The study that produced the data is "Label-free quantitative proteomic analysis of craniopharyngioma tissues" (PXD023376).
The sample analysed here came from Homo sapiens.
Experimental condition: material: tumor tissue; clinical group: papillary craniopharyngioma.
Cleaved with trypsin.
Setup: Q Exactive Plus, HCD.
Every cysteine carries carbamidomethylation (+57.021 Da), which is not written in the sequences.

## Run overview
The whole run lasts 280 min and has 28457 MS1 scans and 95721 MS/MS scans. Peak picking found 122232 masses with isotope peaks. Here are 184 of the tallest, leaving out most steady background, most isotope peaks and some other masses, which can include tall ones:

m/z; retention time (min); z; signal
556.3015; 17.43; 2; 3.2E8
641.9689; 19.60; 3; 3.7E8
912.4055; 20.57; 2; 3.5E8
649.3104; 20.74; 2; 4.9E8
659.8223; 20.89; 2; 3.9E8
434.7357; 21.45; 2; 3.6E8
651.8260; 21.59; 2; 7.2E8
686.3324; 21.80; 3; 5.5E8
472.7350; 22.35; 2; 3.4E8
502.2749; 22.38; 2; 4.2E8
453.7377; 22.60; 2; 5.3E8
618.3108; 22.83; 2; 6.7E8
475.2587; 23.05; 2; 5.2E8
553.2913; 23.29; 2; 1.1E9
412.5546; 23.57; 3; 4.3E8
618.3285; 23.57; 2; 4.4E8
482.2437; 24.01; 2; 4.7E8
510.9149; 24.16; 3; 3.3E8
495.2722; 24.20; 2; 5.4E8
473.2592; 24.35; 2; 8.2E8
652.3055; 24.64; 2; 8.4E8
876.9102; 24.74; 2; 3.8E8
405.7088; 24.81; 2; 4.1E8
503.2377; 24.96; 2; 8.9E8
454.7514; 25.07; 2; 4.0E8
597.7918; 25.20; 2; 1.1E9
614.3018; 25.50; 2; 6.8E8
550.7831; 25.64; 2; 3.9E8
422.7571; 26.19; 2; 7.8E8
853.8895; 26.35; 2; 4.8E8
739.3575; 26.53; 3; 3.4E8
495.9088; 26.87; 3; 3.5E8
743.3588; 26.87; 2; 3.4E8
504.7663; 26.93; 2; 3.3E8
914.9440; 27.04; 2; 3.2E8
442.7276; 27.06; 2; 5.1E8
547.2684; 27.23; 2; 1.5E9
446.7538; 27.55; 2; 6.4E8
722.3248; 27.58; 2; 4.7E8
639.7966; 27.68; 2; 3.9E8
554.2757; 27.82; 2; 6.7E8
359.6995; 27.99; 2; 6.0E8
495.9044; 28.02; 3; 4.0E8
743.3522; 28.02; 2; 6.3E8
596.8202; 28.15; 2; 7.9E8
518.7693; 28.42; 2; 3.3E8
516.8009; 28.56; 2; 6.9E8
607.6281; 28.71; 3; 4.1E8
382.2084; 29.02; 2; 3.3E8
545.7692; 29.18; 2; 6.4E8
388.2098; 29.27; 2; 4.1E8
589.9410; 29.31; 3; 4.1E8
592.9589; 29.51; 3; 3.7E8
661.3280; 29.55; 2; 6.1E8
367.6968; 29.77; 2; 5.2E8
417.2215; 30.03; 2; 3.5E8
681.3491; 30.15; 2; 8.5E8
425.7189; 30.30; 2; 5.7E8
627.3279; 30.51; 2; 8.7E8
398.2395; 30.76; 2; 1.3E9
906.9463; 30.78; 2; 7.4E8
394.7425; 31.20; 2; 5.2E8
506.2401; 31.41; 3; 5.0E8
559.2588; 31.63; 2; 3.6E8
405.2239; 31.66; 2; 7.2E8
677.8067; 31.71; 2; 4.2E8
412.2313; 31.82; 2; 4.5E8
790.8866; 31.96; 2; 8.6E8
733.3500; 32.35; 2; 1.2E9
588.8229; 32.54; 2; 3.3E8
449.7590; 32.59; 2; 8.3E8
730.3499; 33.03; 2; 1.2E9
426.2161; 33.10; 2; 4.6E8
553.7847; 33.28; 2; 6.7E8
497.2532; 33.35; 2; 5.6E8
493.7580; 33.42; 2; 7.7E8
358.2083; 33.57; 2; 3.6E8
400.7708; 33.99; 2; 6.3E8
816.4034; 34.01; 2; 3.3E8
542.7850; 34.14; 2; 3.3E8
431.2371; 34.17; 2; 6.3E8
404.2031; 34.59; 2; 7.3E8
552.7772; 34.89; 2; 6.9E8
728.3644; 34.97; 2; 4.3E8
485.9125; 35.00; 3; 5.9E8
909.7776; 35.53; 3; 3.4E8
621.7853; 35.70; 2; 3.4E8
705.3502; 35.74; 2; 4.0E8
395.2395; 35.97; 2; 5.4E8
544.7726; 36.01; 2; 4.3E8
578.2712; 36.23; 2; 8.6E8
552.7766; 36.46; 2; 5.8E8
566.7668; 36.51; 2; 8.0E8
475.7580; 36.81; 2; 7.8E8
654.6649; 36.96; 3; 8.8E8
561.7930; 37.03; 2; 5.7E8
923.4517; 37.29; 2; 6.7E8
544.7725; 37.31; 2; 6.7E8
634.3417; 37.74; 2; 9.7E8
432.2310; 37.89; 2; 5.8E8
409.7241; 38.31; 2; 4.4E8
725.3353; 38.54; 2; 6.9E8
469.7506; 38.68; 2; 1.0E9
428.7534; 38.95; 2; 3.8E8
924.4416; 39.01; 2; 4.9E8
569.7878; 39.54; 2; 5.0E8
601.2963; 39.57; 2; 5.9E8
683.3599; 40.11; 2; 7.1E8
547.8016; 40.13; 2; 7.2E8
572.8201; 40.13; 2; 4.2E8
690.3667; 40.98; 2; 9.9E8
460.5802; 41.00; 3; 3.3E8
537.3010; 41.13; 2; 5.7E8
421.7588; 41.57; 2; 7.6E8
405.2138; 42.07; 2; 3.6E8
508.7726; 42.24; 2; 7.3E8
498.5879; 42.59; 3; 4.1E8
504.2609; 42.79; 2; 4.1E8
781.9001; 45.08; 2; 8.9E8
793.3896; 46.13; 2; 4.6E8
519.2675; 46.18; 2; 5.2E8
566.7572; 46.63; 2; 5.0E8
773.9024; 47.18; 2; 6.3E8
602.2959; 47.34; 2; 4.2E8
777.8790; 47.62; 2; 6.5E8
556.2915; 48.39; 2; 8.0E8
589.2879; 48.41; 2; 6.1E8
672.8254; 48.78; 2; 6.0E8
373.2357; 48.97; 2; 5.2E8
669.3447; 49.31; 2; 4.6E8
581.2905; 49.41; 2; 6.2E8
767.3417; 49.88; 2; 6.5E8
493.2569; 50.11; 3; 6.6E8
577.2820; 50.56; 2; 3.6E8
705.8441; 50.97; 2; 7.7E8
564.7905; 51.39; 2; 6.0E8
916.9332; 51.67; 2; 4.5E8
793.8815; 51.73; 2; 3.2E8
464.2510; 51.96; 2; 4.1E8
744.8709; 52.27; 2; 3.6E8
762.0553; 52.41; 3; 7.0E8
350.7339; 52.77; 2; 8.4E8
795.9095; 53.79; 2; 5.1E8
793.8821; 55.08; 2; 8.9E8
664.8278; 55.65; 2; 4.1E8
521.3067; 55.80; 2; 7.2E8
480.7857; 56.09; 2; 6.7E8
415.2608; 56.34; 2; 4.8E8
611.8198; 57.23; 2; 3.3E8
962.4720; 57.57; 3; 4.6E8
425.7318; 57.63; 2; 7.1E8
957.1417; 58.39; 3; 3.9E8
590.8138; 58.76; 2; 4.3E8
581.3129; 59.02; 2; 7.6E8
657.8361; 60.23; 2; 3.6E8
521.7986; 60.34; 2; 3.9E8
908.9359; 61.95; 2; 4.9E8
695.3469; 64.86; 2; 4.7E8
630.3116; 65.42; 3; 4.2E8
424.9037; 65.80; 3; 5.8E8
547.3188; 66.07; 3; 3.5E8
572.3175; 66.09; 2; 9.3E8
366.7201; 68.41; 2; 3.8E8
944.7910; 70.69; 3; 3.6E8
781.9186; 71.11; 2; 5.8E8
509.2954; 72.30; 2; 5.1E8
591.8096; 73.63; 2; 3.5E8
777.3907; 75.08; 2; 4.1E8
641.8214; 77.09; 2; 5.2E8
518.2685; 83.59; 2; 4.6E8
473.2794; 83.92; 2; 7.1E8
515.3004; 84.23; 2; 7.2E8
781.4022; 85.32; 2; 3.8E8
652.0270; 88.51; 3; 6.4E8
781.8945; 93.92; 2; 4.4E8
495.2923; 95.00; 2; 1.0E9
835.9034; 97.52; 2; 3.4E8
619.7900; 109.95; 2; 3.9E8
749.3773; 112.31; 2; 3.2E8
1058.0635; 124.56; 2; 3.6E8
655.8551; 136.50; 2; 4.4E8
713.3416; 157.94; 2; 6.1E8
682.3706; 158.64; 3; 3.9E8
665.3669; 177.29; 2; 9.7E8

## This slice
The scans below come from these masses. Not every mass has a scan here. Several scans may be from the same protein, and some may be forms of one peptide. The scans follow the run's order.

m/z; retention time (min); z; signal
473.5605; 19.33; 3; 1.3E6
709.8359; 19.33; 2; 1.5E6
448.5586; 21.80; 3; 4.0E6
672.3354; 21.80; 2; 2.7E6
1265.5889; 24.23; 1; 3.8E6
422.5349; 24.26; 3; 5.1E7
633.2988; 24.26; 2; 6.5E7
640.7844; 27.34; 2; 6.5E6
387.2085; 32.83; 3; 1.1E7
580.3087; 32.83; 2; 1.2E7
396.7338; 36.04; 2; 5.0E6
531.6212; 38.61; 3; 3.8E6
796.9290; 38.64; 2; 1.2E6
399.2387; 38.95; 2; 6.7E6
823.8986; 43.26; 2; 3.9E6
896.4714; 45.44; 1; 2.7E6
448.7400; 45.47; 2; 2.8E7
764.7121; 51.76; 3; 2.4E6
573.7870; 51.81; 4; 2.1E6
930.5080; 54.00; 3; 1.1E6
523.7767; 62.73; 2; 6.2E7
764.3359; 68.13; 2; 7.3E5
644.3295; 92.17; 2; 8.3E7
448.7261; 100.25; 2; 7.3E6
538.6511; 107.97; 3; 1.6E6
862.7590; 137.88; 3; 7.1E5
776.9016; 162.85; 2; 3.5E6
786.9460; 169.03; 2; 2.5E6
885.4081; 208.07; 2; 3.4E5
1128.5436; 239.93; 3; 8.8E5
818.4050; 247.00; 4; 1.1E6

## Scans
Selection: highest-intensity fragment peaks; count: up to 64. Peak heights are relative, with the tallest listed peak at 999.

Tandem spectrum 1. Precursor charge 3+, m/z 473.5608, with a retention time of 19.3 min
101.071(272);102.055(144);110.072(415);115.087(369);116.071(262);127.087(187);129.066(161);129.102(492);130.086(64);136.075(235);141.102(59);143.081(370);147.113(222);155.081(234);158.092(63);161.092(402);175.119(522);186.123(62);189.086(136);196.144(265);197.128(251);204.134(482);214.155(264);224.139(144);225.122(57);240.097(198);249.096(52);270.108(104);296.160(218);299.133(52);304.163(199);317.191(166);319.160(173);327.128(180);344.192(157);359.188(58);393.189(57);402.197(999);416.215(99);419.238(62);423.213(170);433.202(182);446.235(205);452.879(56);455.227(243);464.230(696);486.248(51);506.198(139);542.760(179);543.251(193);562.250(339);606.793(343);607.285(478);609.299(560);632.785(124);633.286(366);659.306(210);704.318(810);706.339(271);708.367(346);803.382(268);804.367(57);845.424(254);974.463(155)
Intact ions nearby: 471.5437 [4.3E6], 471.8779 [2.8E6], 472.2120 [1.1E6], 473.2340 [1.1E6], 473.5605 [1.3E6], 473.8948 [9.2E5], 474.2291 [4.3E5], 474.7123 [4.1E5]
Ion assignments: [(175.12, "y1+ +R"), (317.19, "y3+ +AA"), (446.24, "y4+ +E"), (609.30, "y5+ +Y"), (708.37, "y6+ +V"), (845.42, "y7+ +H"), (423.21, "y7++"), (974.46, "y8+ +E"), (659.31, "y11++ +SQQ"), (189.09, "b2+ +TS"), (158.09, "y1-NH3+"), (542.76, "y9-H2O++"), (543.25, "y9-NH3++"), (606.79, "y10-H2O++"), (607.29, "y10-NH3++"), (299.13, "b3-H2O+"), (161.09, "a2+"), (101.07, "imm Q"), (102.06, "imm E"), (110.07, "imm H"), (136.08, "imm Y")]
Sequences that fit:
#1 TSQQEHVYEAAR, almost certain

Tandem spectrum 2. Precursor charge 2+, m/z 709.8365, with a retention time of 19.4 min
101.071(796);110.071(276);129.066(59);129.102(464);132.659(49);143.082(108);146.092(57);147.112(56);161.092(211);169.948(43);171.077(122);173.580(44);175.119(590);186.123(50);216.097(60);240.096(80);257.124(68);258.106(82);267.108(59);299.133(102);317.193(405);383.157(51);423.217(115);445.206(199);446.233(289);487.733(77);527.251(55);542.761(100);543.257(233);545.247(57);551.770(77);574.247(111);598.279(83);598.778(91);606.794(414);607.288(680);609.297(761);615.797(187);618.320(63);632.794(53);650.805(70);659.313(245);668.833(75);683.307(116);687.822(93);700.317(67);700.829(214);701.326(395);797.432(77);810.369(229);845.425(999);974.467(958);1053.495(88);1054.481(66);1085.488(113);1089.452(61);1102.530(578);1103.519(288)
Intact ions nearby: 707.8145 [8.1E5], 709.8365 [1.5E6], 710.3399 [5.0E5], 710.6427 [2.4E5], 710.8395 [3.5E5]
Same neutral mass as scan 1, in a different charge state and at about the same time. The peaks in common include that scan's y1+, y3+, y4+, y5+, y7+, y7++, y8+ and y11++.
Ion assignments: [(175.12, "y1+ +R"), (317.19, "y3+ +AA"), (446.23, "y4+ +E"), (609.30, "y5+ +Y"), (845.43, "y7+ +HV"), (423.22, "y7++"), (974.47, "y8+ +E"), (487.73, "y8++"), (1102.53, "y9+ +Q"), (551.77, "y9++"), (615.80, "y10++ +Q"), (659.31, "y11++ +S"), (445.21, "b4+"), (574.25, "b5+ +E"), (810.37, "b7+ +HV"), (542.76, "y9-H2O++"), (543.26, "y9-NH3++"), (606.79, "y10-H2O++"), (607.29, "y10-NH3++"), (650.81, "y11-NH3++"), (171.08, "b2-H2O+"), (299.13, "b3-H2O+"), (161.09, "a2+"), (700.83, "precursor-H2O++"), (701.33, "precursor-NH3++"), (143.08, "internal-AA"), (216.10, "internal-SQ"), (240.10, "internal-QE-H2O"), (257.12, "internal-QQ"), (258.11, "internal-QE"), (267.11, "internal-EH"), (101.07, "imm Q"), (110.07, "imm H")]
Sequences that fit:
#1 TSQQEHVYEAAR, almost certain

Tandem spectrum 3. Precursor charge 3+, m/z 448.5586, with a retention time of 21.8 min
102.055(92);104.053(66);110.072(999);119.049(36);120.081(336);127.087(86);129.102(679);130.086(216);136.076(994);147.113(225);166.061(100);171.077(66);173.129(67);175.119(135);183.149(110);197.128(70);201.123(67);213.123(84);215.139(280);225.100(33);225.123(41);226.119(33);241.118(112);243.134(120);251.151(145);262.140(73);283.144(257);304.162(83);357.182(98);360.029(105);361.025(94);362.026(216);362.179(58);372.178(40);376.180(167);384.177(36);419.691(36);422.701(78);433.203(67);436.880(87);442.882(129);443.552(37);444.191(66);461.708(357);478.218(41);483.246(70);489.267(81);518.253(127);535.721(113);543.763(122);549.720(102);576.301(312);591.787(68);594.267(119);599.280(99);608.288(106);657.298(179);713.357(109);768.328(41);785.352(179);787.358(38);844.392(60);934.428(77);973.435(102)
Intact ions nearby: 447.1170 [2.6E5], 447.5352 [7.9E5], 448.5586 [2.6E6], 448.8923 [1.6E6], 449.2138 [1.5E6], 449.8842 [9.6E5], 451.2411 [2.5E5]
Ion assignments: [(147.11, "y1+ +K"), (262.14, "y2+ +D"), (376.18, "y3+ +N"), (489.27, "y4+ +I"), (576.30, "y5+ +S"), (713.36, "y6+ +H"), (357.18, "y6++"), (844.39, "y7+ +M"), (422.70, "y7++"), (973.44, "y8+ +E"), (543.76, "y9++ +I"), (608.29, "y10++ +E"), (599.28, "b10++"), (129.10, "y1-H2O+"), (130.09, "y1-NH3+"), (478.22, "y8-H2O++"), (241.12, "b2-NH3+"), (483.25, "b4-NH3+"), (419.69, "b7-NH3++"), (442.88, "precursor-NH3+++"), (372.18, "internal-EIE"), (102.06, "imm E"), (104.05, "imm M"), (110.07, "imm H")]
Sequences that fit:
#1 KEIEMHSINDK, almost certain

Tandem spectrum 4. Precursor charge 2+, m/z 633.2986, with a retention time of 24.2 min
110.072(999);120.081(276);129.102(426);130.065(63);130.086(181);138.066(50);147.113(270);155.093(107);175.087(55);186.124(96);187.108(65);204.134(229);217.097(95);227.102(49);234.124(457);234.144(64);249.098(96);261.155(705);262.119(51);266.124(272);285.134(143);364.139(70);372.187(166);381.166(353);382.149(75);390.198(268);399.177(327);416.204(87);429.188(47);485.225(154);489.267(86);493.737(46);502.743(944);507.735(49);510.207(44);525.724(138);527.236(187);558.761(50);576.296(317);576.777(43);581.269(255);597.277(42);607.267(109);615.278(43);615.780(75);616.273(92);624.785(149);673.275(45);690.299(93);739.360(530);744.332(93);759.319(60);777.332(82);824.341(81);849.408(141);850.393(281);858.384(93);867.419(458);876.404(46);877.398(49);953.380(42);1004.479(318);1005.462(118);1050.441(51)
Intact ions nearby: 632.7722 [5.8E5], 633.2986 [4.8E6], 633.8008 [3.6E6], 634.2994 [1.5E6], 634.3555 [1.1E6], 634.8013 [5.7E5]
Ion assignments: [(147.11, "y1+ +K"), (204.13, "y2+ +G"), (261.16, "y3+ +G"), (390.20, "y4+ +E"), (489.27, "y5+ +V"), (576.30, "y6+ +S"), (739.36, "y7+ +Y"), (867.42, "y8+ +Q"), (1004.48, "y9+ +H"), (502.74, "y9++"), (262.12, "b2+ +NF"), (399.18, "b3+ +H"), (527.24, "b4+ +Q"), (690.30, "b5+ +Y"), (777.33, "b6+ +S"), (876.40, "b7+ +V"), (129.10, "y1-H2O+"), (130.09, "y1-NH3+"), (186.12, "y2-H2O+"), (187.11, "y2-NH3+"), (372.19, "y4-H2O+"), (849.41, "y8-H2O+"), (850.39, "y8-NH3+"), (493.74, "y9-H2O++"), (381.17, "b3-H2O+"), (382.15, "b3-NH3+"), (510.21, "b4-NH3+"), (673.28, "b5-NH3+"), (759.32, "b6-H2O+"), (858.38, "b7-H2O+"), (234.12, "a2+"), (624.79, "precursor-NH3++"), (266.12, "internal-HQ"), (285.13, "internal-FH"), (429.19, "internal-HQY"), (110.07, "imm H"), (120.08, "imm F")]
Sequences that fit:
#1 NFHQYSVEGGK, almost certain

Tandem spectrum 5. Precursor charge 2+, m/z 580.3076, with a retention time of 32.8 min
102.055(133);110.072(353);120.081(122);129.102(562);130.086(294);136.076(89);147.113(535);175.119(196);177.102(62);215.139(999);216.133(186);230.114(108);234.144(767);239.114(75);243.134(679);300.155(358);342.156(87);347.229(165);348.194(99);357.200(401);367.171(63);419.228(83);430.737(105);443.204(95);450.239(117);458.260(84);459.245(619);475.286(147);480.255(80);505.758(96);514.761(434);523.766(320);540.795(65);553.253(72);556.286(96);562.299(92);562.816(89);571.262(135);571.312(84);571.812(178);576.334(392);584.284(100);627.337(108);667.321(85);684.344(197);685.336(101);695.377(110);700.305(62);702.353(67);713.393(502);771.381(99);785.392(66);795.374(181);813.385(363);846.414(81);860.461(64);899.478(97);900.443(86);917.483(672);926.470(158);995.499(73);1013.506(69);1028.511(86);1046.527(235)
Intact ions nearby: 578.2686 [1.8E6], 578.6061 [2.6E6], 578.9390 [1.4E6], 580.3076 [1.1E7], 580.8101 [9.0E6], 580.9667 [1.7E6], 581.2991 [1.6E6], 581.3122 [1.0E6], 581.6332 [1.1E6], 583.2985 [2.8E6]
Ion assignments: [(147.11, "y1+ +K"), (234.14, "y2+ +S"), (347.23, "y3+ +I"), (475.29, "y4+ +Q"), (576.33, "y5+ +T"), (713.39, "y6+ +H"), (357.20, "y6++"), (860.46, "y7+ +F"), (430.74, "y7++"), (917.48, "y8+ +G"), (459.25, "y8++"), (1046.53, "y9+ +E"), (523.77, "y9++"), (243.13, "b2+ +LE"), (300.16, "b3+ +G"), (584.28, "b5+ +FH"), (685.34, "b6+ +T"), (813.39, "b7+ +Q"), (926.47, "b8+ +I"), (1013.51, "b9+ +S"), (129.10, "y1-H2O+"), (130.09, "y1-NH3+"), (216.13, "y2-H2O+"), (458.26, "y4-NH3+"), (695.38, "y6-H2O+"), (348.19, "y6-H2O++"), (899.48, "y8-H2O+"), (450.24, "y8-H2O++"), (1028.51, "y9-H2O+"), (514.76, "y9-H2O++"), (667.32, "b6-H2O+"), (795.37, "b7-H2O+"), (995.50, "b9-H2O+"), (215.14, "a2+"), (556.29, "a5+"), (785.39, "a7+"), (230.11, "internal-TQ"), (239.11, "internal-HT"), (342.16, "internal-GFH"), (367.17, "internal-HTQ"), (443.20, "internal-GFHT"), (480.26, "internal-HTQI"), (102.06, "imm E"), (110.07, "imm H"), (120.08, "imm F")]
Sequences that fit:
#1 LEGFHTQISK, almost certain

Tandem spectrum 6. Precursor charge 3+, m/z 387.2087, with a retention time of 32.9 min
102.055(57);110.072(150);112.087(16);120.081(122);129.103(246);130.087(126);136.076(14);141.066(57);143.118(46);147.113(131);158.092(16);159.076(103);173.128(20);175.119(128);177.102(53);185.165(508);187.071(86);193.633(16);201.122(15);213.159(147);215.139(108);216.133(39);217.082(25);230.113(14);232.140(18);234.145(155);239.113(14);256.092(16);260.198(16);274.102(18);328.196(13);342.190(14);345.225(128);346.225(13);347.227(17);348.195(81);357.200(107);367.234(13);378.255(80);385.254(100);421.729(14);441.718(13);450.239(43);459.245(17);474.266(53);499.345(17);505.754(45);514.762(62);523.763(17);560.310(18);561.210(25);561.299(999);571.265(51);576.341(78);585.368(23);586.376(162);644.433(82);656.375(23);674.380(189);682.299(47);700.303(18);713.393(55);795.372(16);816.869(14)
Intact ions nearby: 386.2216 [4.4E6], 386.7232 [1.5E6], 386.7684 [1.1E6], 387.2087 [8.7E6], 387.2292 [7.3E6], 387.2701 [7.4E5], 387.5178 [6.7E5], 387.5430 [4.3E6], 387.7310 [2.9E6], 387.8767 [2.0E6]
Same neutral mass as scan 5, in a different charge state and at about the same time. Recurring here: scan 5's y1+, y2+, y3+, y5+, y6+, y6++, y8++ and y9++.
Ion assignments: [(147.11, "y1+ +K"), (234.15, "y2+ +S"), (347.23, "y3+ +I"), (576.34, "y5+ +TQ"), (713.39, "y6+ +H"), (357.20, "y6++"), (459.25, "y8++ +GF"), (523.76, "y9++ +E"), (129.10, "y1-H2O+"), (130.09, "y1-NH3+"), (216.13, "y2-H2O+"), (348.20, "y6-H2O++"), (421.73, "y7-H2O++"), (450.24, "y8-H2O++"), (514.76, "y9-H2O++"), (795.37, "b7-H2O+"), (215.14, "a2+"), (102.06, "imm E"), (110.07, "imm H"), (120.08, "imm F")]
Sequences that fit:
#1 LEGFHTQISK, almost certain
Another precursor seems to contribute: VLSELGR (2+, m/z 387.23): y1+ 175.12, b2+ 213.16, y2+ 232.14, y3+ 345.23, y4+ 474.27, y5+ 561.30, y6+ 674.38

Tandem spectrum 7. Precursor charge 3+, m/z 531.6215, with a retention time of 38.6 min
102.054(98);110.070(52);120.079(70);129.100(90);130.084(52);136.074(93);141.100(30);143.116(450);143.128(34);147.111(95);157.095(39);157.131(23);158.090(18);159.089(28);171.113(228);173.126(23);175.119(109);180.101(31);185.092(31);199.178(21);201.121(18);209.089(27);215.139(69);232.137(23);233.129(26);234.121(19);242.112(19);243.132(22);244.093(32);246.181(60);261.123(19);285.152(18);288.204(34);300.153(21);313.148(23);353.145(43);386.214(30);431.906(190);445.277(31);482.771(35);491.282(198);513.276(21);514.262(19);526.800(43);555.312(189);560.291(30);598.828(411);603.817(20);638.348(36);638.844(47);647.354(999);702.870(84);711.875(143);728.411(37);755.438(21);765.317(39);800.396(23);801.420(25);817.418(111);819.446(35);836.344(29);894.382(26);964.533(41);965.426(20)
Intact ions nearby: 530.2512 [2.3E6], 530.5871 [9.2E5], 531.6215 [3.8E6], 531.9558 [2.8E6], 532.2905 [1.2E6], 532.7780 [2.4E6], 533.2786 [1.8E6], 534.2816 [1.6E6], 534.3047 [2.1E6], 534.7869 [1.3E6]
Ion assignments: [(175.12, "y1+ +R"), (728.41, "y6+"), (491.28, "y8++ +PR"), (526.80, "y9++ +A"), (555.31, "y10++ +G"), (598.83, "y11++ +S"), (647.35, "y12++ +P"), (431.91, "y12+++"), (711.88, "y13++ +E"), (171.11, "b2+ +GL"), (300.15, "b3+ +E"), (158.09, "y1-NH3+"), (386.21, "y3-H2O+"), (964.53, "y8-NH3+"), (482.77, "y8-NH3++"), (638.35, "y12-H2O++"), (638.84, "y12-NH3++"), (702.87, "y13-H2O++"), (143.12, "a2+"), (185.09, "internal-PS"), (215.14, "internal-LT"), (242.11, "internal-PSG"), (243.13, "internal-LE"), (313.15, "internal-PSGA"), (102.05, "imm E")]
Sequences that fit:
#1 GLEPSGAPRPNLTQR, almost certain

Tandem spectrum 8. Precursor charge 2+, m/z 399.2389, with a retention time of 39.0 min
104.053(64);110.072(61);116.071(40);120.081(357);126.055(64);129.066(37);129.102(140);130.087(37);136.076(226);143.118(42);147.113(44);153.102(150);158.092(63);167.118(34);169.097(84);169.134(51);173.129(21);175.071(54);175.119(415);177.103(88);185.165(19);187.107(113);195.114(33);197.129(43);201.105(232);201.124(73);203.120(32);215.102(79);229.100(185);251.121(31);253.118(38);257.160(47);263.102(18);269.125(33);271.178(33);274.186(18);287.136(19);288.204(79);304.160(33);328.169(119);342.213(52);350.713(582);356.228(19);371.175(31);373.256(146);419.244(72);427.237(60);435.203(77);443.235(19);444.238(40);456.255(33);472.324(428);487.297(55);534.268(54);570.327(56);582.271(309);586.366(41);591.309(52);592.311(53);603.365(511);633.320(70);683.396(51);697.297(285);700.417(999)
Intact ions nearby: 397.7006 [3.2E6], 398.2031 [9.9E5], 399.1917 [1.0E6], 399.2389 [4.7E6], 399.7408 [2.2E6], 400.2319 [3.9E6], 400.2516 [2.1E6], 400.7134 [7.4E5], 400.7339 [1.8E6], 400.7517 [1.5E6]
Ion assignments: [(175.12, "y1+ +R"), (274.19, "y2+ +V"), (373.26, "y3+ +V"), (472.32, "y4+ +V"), (603.37, "y5+ +M"), (700.42, "y6+ +P"), (350.71, "y6++"), (195.11, "b2+ +PP"), (158.09, "y1-NH3+"), (257.16, "y2-NH3+"), (356.23, "y3-NH3+"), (683.40, "y6-NH3+"), (177.10, "b2-H2O+"), (167.12, "a2+"), (201.11, "internal-PM-CO"), (229.10, "internal-PM"), (328.17, "internal-PMV"), (427.24, "internal-PMVV"), (104.05, "imm M")]
Sequences that fit:
#1 PPMVVVR, almost certain

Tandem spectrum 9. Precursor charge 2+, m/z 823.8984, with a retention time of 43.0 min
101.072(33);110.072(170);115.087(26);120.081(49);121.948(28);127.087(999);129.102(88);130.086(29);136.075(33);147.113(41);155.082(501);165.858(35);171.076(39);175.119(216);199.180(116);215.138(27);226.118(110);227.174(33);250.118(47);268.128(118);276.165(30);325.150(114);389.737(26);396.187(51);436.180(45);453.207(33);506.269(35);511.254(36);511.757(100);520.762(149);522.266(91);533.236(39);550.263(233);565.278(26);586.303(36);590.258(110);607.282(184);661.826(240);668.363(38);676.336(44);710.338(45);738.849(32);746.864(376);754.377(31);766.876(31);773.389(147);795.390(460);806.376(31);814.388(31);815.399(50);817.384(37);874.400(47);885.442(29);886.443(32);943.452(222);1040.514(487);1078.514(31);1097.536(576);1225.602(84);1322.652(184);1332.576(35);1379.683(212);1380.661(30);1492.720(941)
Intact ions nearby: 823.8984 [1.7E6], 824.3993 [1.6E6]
Ion assignments: [(175.12, "y1+ +R"), (506.27, "y4+ +PSF"), (676.34, "y6+ +P[Oxidation]G"), (773.39, "y7+ +P"), (943.45, "y9+ +P[Oxidation]G"), (1040.51, "y10+ +P"), (520.76, "y10++"), (1097.54, "y11+ +G"), (1225.60, "y12+ +Q"), (1322.65, "y13+ +P"), (661.83, "y13++"), (1379.68, "y14+ +G"), (1492.72, "y15+ +P[Oxidation]"), (746.86, "y15++"), (795.39, "y16++ +P"), (155.08, "b2+ +GP"), (268.13, "b3+ +P[Oxidation]"), (325.15, "b4+ +G"), (550.26, "b6+ +PQ"), (607.28, "b7+ +G"), (817.38, "b9+ +PP[Oxidation]"), (874.40, "b10+ +G"), (511.76, "y10-H2O++"), (250.12, "b3-H2O+"), (533.24, "b6-NH3+"), (590.26, "b7-NH3+"), (127.09, "a2+"), (522.27, "a6+"), (171.08, "internal-P[Oxidation]G"), (226.12, "internal-PQ"), (396.19, "internal-P[Oxidation]GPQ"), (453.21, "internal-P[Oxidation]GPQG"), (101.07, "imm Q"), (120.08, "imm F")]
Sequences that fit:
#1 GPP[Oxidation]GPQGPP[Oxidation]GPP[Oxidation]GPSFR, about even
#2 GPP[Oxidation]GPQGPP[Oxidation]GPPGP[Oxidation]SFR, less likely

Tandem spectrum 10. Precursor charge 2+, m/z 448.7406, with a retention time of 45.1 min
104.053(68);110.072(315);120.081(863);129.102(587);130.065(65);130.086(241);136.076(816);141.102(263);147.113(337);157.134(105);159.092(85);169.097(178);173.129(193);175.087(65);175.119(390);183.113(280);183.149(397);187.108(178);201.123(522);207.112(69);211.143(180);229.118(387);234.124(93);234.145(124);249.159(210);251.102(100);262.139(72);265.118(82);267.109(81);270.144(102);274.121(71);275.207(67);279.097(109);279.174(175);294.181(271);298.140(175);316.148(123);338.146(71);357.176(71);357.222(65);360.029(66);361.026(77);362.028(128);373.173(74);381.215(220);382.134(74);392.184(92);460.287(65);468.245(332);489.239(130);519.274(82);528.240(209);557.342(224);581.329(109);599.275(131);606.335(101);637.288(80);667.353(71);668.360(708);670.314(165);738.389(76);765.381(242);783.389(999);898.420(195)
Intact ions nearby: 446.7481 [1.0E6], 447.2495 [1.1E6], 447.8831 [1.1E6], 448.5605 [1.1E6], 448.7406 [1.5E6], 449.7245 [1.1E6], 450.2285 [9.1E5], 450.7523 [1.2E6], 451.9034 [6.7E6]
Ion assignments: [(147.11, "y1+ +K"), (294.18, "y2+ +F"), (381.22, "y3+ +S"), (468.25, "y4+ +S"), (581.33, "y5+ +L"), (668.36, "y6+ +S"), (783.39, "y7+ +D"), (229.12, "b2+ +ID"), (316.15, "b3+ +S"), (129.10, "y1-H2O+"), (130.09, "y1-NH3+"), (765.38, "y7-H2O+"), (298.14, "b3-H2O+"), (201.12, "a2+"), (120.08, "imm F")]
Sequences that fit:
#1 IDSLSSFK, almost certain

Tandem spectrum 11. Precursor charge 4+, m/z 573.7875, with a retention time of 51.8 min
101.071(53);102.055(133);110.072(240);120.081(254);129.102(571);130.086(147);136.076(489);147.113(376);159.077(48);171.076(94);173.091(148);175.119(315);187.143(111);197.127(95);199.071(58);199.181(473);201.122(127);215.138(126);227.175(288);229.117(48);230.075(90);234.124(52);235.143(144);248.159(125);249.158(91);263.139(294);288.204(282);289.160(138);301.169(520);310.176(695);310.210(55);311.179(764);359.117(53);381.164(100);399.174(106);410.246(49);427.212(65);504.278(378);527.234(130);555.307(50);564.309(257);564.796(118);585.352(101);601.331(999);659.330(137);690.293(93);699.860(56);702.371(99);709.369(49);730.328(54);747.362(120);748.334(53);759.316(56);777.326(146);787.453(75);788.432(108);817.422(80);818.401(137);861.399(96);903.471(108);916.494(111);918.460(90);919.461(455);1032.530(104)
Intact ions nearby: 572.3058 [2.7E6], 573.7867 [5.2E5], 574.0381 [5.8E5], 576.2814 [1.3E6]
Compared with scan 4, the neutral mass is about 1026.54 Da heavier. The peaks in common include scan 4's b3+, b4+, b5+ and b6+.
Ion assignments: [(175.12, "y1+ +R"), (288.20, "y2+ +L"), (504.28, "y4+ +SE"), (601.33, "y5+ +P"), (301.17, "y5++"), (702.37, "y6+ +T"), (916.49, "y8+ +TL"), (399.17, "b3+ +NFH"), (527.23, "b4+ +Q"), (690.29, "b5+ +Y"), (777.33, "b6+ +S"), (699.86, "y13-H2O++"), (381.16, "b3-H2O+"), (759.32, "b6-H2O+"), (730.33, "b13-H2O++"), (234.12, "a2+"), (101.07, "imm Q"), (102.06, "imm E"), (110.07, "imm H"), (120.08, "imm F"), (136.08, "imm Y")]
Sequences that fit:
#1 NFHQYSVEGGKETLTPSELR, almost certain

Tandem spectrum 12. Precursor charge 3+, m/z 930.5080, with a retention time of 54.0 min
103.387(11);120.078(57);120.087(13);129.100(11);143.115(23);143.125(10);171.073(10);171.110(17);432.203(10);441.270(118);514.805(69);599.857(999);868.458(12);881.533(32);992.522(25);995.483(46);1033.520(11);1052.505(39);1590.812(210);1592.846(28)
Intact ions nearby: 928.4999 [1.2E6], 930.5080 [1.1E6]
Ion assignments: nothing assigned
Sequences that fit: no peptide assigned

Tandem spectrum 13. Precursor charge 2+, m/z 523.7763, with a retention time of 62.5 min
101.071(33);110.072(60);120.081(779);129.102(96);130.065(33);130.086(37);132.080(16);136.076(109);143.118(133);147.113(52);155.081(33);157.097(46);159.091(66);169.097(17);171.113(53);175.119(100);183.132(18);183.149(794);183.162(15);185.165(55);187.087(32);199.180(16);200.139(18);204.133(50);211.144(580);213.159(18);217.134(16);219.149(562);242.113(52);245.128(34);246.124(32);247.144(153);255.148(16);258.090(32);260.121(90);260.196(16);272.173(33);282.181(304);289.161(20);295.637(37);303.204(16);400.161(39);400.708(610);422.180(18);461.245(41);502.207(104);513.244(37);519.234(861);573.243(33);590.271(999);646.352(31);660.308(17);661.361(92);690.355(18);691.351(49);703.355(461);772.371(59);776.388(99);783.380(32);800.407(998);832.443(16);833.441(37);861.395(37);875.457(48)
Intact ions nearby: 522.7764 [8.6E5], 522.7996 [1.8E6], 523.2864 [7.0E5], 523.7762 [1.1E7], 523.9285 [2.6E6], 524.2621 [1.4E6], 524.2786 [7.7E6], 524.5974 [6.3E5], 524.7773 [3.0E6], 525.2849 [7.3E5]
Ion assignments: [(175.12, "y1+ +R"), (422.18, "y3+ +CS"), (519.23, "y4+ +P"), (260.12, "y4++"), (590.27, "y5+ +A"), (295.64, "y5++"), (703.36, "y6+ +L"), (800.41, "y7+ +P"), (400.71, "y7++"), (247.14, "b2+ +VF"), (502.21, "y4-NH3+"), (573.24, "y5-NH3+"), (783.38, "y7-NH3+"), (219.15, "a2+"), (169.10, "internal-AP"), (183.15, "internal-PL-CO"), (211.14, "internal-PL"), (217.13, "internal-FP-CO"), (245.13, "internal-FP"), (258.09, "internal-PC"), (282.18, "internal-PLA"), (120.08, "imm F")]
Sequences that fit:
#1 VFPLAPCSR, almost certain

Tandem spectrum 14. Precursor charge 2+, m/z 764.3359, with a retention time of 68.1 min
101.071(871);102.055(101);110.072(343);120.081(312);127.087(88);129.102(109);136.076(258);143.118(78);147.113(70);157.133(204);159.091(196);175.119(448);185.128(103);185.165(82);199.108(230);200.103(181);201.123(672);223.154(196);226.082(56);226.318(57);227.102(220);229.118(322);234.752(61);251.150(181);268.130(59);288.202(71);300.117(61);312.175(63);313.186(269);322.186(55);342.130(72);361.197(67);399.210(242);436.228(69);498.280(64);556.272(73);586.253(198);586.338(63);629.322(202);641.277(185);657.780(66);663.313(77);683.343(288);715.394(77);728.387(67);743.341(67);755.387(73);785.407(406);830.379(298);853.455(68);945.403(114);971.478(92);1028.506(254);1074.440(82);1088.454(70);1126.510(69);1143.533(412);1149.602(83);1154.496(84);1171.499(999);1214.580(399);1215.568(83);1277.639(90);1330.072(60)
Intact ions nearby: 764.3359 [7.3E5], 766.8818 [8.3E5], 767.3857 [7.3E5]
Ion assignments: [(175.12, "y1+ +R"), (322.19, "y2+ +F"), (436.23, "y3+ +N"), (743.34, "y6+ +GSY"), (830.38, "y7+ +S"), (945.40, "y8+ +D"), (1074.44, "y9+ +E"), (1171.50, "y10+ +P"), (586.25, "y10++"), (229.12, "b2+ +DL"), (641.28, "y11-H2O++"), (201.12, "a2+"), (342.13, "internal-PED"), (101.07, "imm Q"), (102.06, "imm E"), (120.08, "imm F"), (136.08, "imm Y")]
Sequences that fit:
#1 DLQPEDSGSYNFR, almost certain

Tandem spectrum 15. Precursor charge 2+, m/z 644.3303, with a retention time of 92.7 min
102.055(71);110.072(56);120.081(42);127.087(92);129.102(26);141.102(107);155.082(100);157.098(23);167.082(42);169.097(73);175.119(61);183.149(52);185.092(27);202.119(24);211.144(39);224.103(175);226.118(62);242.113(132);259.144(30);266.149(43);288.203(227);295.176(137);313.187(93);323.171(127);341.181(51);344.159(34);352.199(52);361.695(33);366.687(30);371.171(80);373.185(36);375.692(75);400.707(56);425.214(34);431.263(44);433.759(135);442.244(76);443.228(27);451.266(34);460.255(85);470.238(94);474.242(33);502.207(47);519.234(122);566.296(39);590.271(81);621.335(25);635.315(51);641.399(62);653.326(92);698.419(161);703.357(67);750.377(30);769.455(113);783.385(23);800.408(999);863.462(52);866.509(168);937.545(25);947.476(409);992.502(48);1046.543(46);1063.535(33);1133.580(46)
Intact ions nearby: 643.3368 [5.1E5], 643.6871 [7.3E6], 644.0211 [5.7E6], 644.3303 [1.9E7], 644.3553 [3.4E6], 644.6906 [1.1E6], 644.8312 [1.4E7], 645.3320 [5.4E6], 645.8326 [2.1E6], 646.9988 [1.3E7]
Compared with scan 13, the neutral mass is about 241.11 Da heavier. Recurring here: scan 13's y1+, y4+, y5+, y6+, y7+ and y7++.
Ion assignments: [(175.12, "y1+ +R"), (519.23, "y4+ +PCS"), (590.27, "y5+ +A"), (703.36, "y6+ +L"), (800.41, "y7+ +P"), (400.71, "y7++"), (947.48, "y8+ +F"), (474.24, "y8++"), (1046.54, "y9+ +V"), (1133.58, "y10+ +S"), (155.08, "b2+ +GP"), (242.11, "b3+ +S"), (341.18, "b4+ +V"), (502.21, "y4-NH3+"), (783.39, "y7-NH3+"), (224.10, "b3-H2O+"), (323.17, "b4-H2O+"), (470.24, "b5-H2O+"), (127.09, "a2+"), (313.19, "a4+"), (141.10, "internal-AP-CO"), (157.10, "internal-PS-CO"), (167.08, "internal-PS-H2O"), (169.10, "internal-AP"), (183.15, "internal-PL-CO"), (185.09, "internal-PS"), (211.14, "internal-PL"), (120.08, "imm F")]
Sequences that fit:
#1 GPSVFPLAPCSR, almost certain

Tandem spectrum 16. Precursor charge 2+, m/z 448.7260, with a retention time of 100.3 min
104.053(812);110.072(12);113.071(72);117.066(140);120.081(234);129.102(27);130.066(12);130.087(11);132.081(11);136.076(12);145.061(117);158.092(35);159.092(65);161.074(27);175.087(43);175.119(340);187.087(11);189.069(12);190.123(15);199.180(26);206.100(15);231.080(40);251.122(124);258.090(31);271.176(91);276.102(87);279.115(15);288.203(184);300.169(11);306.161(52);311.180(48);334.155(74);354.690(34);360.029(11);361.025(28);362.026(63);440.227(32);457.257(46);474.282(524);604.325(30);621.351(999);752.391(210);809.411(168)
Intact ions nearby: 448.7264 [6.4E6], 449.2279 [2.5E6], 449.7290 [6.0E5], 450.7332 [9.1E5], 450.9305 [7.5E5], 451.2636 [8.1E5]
Ion assignments: [(175.12, "y1+ +R"), (288.20, "y2+ +L"), (474.28, "y3+ +W"), (621.35, "y4+ +F"), (311.18, "y4++"), (752.39, "y5+ +M"), (809.41, "y6+ +G"), (145.06, "b2+ +SG"), (276.10, "b3+ +M"), (158.09, "y1-NH3+"), (271.18, "y2-NH3+"), (457.26, "y3-NH3+"), (604.33, "y4-NH3+"), (258.09, "b3-H2O+"), (117.07, "a2+"), (161.07, "internal-GM-CO"), (189.07, "internal-GM"), (251.12, "internal-MF-CO"), (279.12, "internal-MF"), (300.17, "internal-WL"), (306.16, "internal-FW-CO"), (334.16, "internal-FW"), (104.05, "imm M"), (120.08, "imm F"), (159.09, "imm W")]
Sequences that fit:
#1 SGMFWLR, almost certain

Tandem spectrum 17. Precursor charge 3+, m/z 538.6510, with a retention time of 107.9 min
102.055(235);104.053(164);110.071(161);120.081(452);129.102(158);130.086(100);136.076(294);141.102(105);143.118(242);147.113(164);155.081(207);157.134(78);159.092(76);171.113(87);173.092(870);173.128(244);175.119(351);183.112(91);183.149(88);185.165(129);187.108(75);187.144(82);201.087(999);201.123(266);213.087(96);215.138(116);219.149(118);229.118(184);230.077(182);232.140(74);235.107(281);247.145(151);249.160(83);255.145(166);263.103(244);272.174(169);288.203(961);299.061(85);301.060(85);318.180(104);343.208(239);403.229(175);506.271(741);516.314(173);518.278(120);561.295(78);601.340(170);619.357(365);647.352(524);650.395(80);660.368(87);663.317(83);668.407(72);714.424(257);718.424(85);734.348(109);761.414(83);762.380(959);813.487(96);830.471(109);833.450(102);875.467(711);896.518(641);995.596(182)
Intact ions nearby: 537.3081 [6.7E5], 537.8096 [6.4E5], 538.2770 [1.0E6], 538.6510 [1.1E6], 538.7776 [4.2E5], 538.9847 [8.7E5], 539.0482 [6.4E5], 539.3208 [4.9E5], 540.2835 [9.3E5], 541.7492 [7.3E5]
Ion assignments: [(175.12, "y1+ +R"), (272.17, "y2+ +P"), (343.21, "y3+ +A"), (506.27, "y4+ +Y"), (619.36, "y5+ +L"), (718.42, "y6+ +V"), (833.45, "y7+ +D"), (201.12, "b2+ +LS"), (668.41, "b6+"), (896.52, "b8+ +LD"), (995.60, "b9+ +V"), (255.15, "y2-NH3+"), (183.11, "b2-H2O+"), (650.40, "b6-H2O+"), (173.13, "a2+"), (136.08, "imm Y")]
Sequences that fit:
#1 LSRPITLDVLYAPR, almost certain
Another precursor seems to contribute: AEIDMLDIR (2+, m/z 538.28): b2+ 201.09, y2+ 288.20, y3+ 403.23, y4+ 516.31, y5+ 647.35, y6+ 762.38, y7+ 875.47

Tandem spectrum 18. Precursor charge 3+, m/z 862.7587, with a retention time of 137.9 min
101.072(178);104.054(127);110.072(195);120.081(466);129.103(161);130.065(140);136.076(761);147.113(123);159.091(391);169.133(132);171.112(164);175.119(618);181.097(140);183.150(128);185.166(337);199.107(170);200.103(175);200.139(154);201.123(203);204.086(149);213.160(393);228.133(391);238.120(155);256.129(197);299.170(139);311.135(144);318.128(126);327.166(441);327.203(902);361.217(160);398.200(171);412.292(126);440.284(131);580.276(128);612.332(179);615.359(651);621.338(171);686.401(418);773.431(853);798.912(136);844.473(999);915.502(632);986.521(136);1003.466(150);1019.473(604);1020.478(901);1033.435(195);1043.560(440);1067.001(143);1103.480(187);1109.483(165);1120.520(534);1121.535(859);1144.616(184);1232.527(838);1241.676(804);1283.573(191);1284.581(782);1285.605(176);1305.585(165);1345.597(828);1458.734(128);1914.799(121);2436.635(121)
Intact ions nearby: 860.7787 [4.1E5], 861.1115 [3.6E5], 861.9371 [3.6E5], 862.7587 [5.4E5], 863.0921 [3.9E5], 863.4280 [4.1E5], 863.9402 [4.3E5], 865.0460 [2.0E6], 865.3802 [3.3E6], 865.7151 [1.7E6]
Ion assignments: [(175.12, "y1+ +R"), (615.36, "y5+"), (686.40, "y6+ +A"), (773.43, "y7+ +S"), (844.47, "y8+ +A"), (915.50, "y9+ +A"), (1043.56, "y11+ +GA"), (1144.62, "y12+ +T"), (1241.68, "y13+ +P"), (621.34, "y13++"), (200.10, "b2+ +AQ"), (1103.48, "b10+"), (1232.53, "b11+ +E"), (1345.60, "b12+ +L"), (612.33, "y13-H2O++"), (1121.54, "y21-NH3++"), (311.14, "b4-NH3+"), (171.11, "internal-PT-CO"), (181.10, "internal-PT-H2O"), (199.11, "internal-PT"), (238.12, "internal-PTG-H2O"), (256.13, "internal-PTG"), (327.17, "internal-PTGA"), (398.20, "internal-PTGAA"), (101.07, "imm Q"), (104.05, "imm M"), (110.07, "imm H"), (136.08, "imm Y")]
Sequences that fit:
#1 AQAGMYHCLAELPTGAAASAPVMLR, almost certain
Another precursor seems to contribute: VLNLYTPVNEFEER (2+, m/z 861.93): b2+ 213.16, b3+ 327.20, b4+ 440.28, y4+ 580.28, y8+ 1019.47, y9+ 1120.52

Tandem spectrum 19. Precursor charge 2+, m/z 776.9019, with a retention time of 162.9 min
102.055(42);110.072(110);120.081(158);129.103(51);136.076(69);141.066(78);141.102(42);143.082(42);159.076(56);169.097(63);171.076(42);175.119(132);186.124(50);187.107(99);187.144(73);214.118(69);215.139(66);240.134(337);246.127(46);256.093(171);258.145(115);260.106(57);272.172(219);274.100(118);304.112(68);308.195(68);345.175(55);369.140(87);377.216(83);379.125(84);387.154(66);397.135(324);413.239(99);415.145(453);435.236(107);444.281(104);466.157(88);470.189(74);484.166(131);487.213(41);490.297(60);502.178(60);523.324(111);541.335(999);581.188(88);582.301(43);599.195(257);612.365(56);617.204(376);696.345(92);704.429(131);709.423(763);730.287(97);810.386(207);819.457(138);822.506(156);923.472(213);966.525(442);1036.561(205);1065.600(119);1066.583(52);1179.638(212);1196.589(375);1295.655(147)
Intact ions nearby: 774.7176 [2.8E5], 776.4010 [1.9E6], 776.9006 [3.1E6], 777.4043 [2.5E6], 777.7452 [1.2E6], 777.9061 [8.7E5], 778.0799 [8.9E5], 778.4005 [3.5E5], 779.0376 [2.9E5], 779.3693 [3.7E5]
Ion assignments: [(175.12, "y1+ +R"), (272.17, "y2+ +P"), (435.24, "y3+ +Y"), (582.30, "y4+ +F"), (696.35, "y5+ +N"), (810.39, "y6+ +N"), (923.47, "y7+ +L"), (1036.56, "y8+ +L"), (1196.59, "y9+ +C"), (1295.66, "y10+ +V"), (159.08, "b2+ +AS"), (258.15, "b3+ +V"), (141.07, "b2-H2O+"), (240.13, "b3-H2O+"), (120.08, "imm F"), (136.08, "imm Y")]
Sequences that fit:
#1 ASVVCLLNNFYPR, almost certain

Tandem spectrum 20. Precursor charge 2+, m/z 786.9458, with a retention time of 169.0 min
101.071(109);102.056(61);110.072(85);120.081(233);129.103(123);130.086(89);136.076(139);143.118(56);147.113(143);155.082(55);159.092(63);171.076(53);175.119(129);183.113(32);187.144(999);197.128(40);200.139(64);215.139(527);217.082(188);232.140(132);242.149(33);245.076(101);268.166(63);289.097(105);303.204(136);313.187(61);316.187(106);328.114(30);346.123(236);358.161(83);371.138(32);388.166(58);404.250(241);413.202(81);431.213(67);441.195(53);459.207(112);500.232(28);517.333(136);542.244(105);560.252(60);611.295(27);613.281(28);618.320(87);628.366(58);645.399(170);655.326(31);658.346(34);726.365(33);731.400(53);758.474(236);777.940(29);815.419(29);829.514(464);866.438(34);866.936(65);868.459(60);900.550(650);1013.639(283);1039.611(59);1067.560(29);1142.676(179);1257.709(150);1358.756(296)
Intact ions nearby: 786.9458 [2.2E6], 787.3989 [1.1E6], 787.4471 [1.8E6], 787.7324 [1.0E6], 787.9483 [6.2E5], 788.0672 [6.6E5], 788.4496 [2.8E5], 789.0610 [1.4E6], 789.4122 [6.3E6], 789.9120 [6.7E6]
Ion assignments: [(147.11, "y1+ +K"), (303.20, "y3+ +GV"), (404.25, "y4+ +T"), (517.33, "y5+ +I"), (645.40, "y6+ +Q"), (758.47, "y7+ +L"), (829.51, "y8+ +A"), (900.55, "y9+ +A"), (1013.64, "y10+ +L"), (1142.68, "y11+ +E"), (1257.71, "y12+ +D"), (1358.76, "y13+ +T"), (215.14, "b2+ +TL"), (316.19, "b3+ +T"), (431.21, "b4+ +D"), (560.25, "b5+ +E"), (815.42, "b8+ +LAA"), (129.10, "y1-H2O+"), (130.09, "y1-NH3+"), (628.37, "y6-NH3+"), (197.13, "b2-H2O+"), (413.20, "b4-H2O+"), (542.24, "b5-H2O+"), (655.33, "b6-H2O+"), (726.37, "b7-H2O+"), (187.14, "a2+"), (777.94, "precursor-H2O++"), (217.08, "internal-TD"), (242.15, "internal-LQ"), (245.08, "internal-DE"), (313.19, "internal-ALQ"), (328.11, "internal-TDE-H2O"), (346.12, "internal-TDE"), (358.16, "internal-DEL"), (459.21, "internal-LTDE"), (101.07, "imm Q"), (102.06, "imm E")]
Sequences that fit:
#1 TLTDELAALQITGVK, almost certain

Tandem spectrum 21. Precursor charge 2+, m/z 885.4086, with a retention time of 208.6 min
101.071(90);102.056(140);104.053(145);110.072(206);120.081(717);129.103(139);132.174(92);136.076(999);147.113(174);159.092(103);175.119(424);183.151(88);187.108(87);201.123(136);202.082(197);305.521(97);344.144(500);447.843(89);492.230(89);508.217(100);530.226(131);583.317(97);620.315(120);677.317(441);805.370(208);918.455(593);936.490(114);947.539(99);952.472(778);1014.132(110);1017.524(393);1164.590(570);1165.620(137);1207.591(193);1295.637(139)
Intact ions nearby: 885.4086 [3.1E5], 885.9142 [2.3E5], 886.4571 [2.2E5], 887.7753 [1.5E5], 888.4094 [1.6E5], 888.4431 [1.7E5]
Ion assignments: [(175.12, "y1+ +R"), (492.23, "y3+ +WM"), (677.32, "y5+ +GQ"), (805.37, "y6+ +Q"), (918.46, "y7+ +L"), (1017.52, "y8+ +V"), (1164.59, "y9+ +F"), (1295.64, "y10+ +M"), (344.14, "b3+ +IDD"), (201.12, "a2+"), (101.07, "imm Q"), (104.05, "imm M"), (120.08, "imm F"), (159.09, "imm W")]
Sequences that fit:
#1 IDDMMFVLQGQWMR, almost certain

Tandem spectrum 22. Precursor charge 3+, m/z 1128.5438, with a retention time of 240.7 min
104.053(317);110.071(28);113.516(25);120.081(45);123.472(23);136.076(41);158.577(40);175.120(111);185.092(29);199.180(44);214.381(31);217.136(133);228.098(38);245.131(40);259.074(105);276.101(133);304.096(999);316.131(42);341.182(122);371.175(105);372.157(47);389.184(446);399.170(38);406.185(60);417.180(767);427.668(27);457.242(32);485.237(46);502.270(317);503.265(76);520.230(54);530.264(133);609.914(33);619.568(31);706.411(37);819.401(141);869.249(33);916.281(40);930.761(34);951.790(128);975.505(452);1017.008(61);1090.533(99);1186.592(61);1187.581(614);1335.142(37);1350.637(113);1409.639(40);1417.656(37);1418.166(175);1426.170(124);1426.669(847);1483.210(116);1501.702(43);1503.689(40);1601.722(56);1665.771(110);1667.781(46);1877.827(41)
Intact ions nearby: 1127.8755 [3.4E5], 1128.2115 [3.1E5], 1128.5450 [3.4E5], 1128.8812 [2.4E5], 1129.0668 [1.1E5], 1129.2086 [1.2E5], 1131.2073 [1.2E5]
Ion assignments: nothing assigned
Sequences that fit: no peptide assigned

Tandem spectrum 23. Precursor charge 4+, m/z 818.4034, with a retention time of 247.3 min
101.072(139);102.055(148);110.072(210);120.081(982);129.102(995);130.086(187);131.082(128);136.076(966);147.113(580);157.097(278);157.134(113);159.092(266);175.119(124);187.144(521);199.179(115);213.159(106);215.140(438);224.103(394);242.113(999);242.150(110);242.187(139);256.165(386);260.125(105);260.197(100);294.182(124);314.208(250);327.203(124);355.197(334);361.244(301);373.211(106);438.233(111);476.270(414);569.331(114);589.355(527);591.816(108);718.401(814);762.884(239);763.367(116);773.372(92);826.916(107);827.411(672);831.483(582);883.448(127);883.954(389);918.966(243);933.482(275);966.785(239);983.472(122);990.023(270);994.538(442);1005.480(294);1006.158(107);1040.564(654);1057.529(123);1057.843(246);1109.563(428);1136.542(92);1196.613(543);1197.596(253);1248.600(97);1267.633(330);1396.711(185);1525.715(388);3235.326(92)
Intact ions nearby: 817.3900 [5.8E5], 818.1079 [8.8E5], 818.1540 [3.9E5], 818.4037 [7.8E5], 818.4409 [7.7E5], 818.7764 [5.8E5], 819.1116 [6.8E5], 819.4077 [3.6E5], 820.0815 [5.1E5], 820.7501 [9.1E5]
Ion assignments: [(147.11, "y1+ +K"), (294.18, "y2+ +F"), (762.88, "y13++"), (826.92, "y14++ +Q"), (883.45, "y15++ +I"), (918.97, "y16++ +A"), (1005.48, "y26+++"), (1057.53, "y28+++ +GV"), (157.10, "b2+ +VG"), (256.17, "b3+ +V"), (130.09, "y1-NH3+"), (129.10, "a2+"), (327.20, "internal-VVQ"), (101.07, "imm Q"), (102.06, "imm E"), (110.07, "imm H"), (120.08, "imm F"), (136.08, "imm Y"), (827.41, "y14++ M+1"), (883.95, "y15++ M+1")]
Sequences that fit:
#1 VGVVQYSHEGTFEAIQLDDERIDSLSSFK selected as M+1, less likely
#2 VGVVQYSHEGTFEAIQ[Deamidated]LDDERIDSLSSFK, less likely

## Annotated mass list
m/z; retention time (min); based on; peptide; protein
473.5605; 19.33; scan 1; TSQQEHVYEAAR; VSIG4
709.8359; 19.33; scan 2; TSQQEHVYEAAR; VSIG4
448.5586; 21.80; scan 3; KEIEMHSINDK; KDSR
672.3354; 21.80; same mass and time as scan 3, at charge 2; KEIEMHSINDK; KDSR
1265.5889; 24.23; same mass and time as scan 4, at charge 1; NFHQYSVEGGK; S100A14
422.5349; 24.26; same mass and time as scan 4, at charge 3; NFHQYSVEGGK; S100A14
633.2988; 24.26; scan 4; NFHQYSVEGGK; S100A14
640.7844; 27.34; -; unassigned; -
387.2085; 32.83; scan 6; LEGFHTQISK; PSME1
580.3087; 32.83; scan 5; LEGFHTQISK; PSME1
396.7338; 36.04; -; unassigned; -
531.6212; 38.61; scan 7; GLEPSGAPRPNLTQR; FAM83H
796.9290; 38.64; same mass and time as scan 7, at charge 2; GLEPSGAPRPNLTQR; FAM83H
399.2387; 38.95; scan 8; PPMVVVR; IQGAP1
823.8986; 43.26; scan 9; GPP[Oxidation]GPQGPP[Oxidation]GPP[Oxidation]GPSFR (uncertain); COL18A1, if the peptide is right
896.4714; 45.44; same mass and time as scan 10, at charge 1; IDSLSSFK; COL6A2
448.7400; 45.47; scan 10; IDSLSSFK; COL6A2
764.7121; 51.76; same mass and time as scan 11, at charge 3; NFHQYSVEGGKETLTPSELR; S100A14
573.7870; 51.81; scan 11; NFHQYSVEGGKETLTPSELR; S100A14
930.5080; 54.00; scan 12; unassigned; -
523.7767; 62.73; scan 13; VFPLAPCSR; IGHG2 (or a close relative)
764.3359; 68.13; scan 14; DLQPEDSGSYNFR; SIGLEC1
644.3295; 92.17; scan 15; GPSVFPLAPCSR; IGHG2 (or a close relative)
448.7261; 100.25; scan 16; SGMFWLR; UQCRC1
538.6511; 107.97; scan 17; LSRPITLDVLYAPR; SIGLEC1
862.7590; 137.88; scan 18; AQAGMYHCLAELPTGAAASAPVMLR; SIGLEC1
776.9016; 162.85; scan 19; ASVVCLLNNFYPR; Immunoglobulin kappa light chain (P0DOX7) (or a close relative)
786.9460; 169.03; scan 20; TLTDELAALQITGVK; HSD17B11
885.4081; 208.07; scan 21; IDDMMFVLQGQWMR; UQCRC1
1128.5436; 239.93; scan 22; unassigned; -
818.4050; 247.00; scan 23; VGVVQYSHEGTFEAIQLDDERIDSLSSFK selected as M+1 (only a guess); COL6A2, if the peptide is right

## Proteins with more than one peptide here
- Scans 4 and 11: 2 peptides of Protein S100-A14 (S100A14, Q9HCY8). These scans cover residues 28-47 of its 104 residues.
- Scans 13 and 15: 2 peptides of Immunoglobulin heavy constant gamma 2 (IGHG2, P01859). These scans cover residues 5-16 of its 395 residues. Each could also come from a close relative.
- Scans 14, 17 and 18: 3 peptides of Sialoadhesin (SIGLEC1, Q9BZZ2). These scans cover residues 104-116, 1160-1173 and 1504-1528 of its 1709 residues.
- Scans 16 and 21: 2 peptides of Cytochrome b-c1 complex subunit 1, mitochondrial (UQCRC1, P31930). These scans cover residues 365-378 and 473-479 of its 480 residues.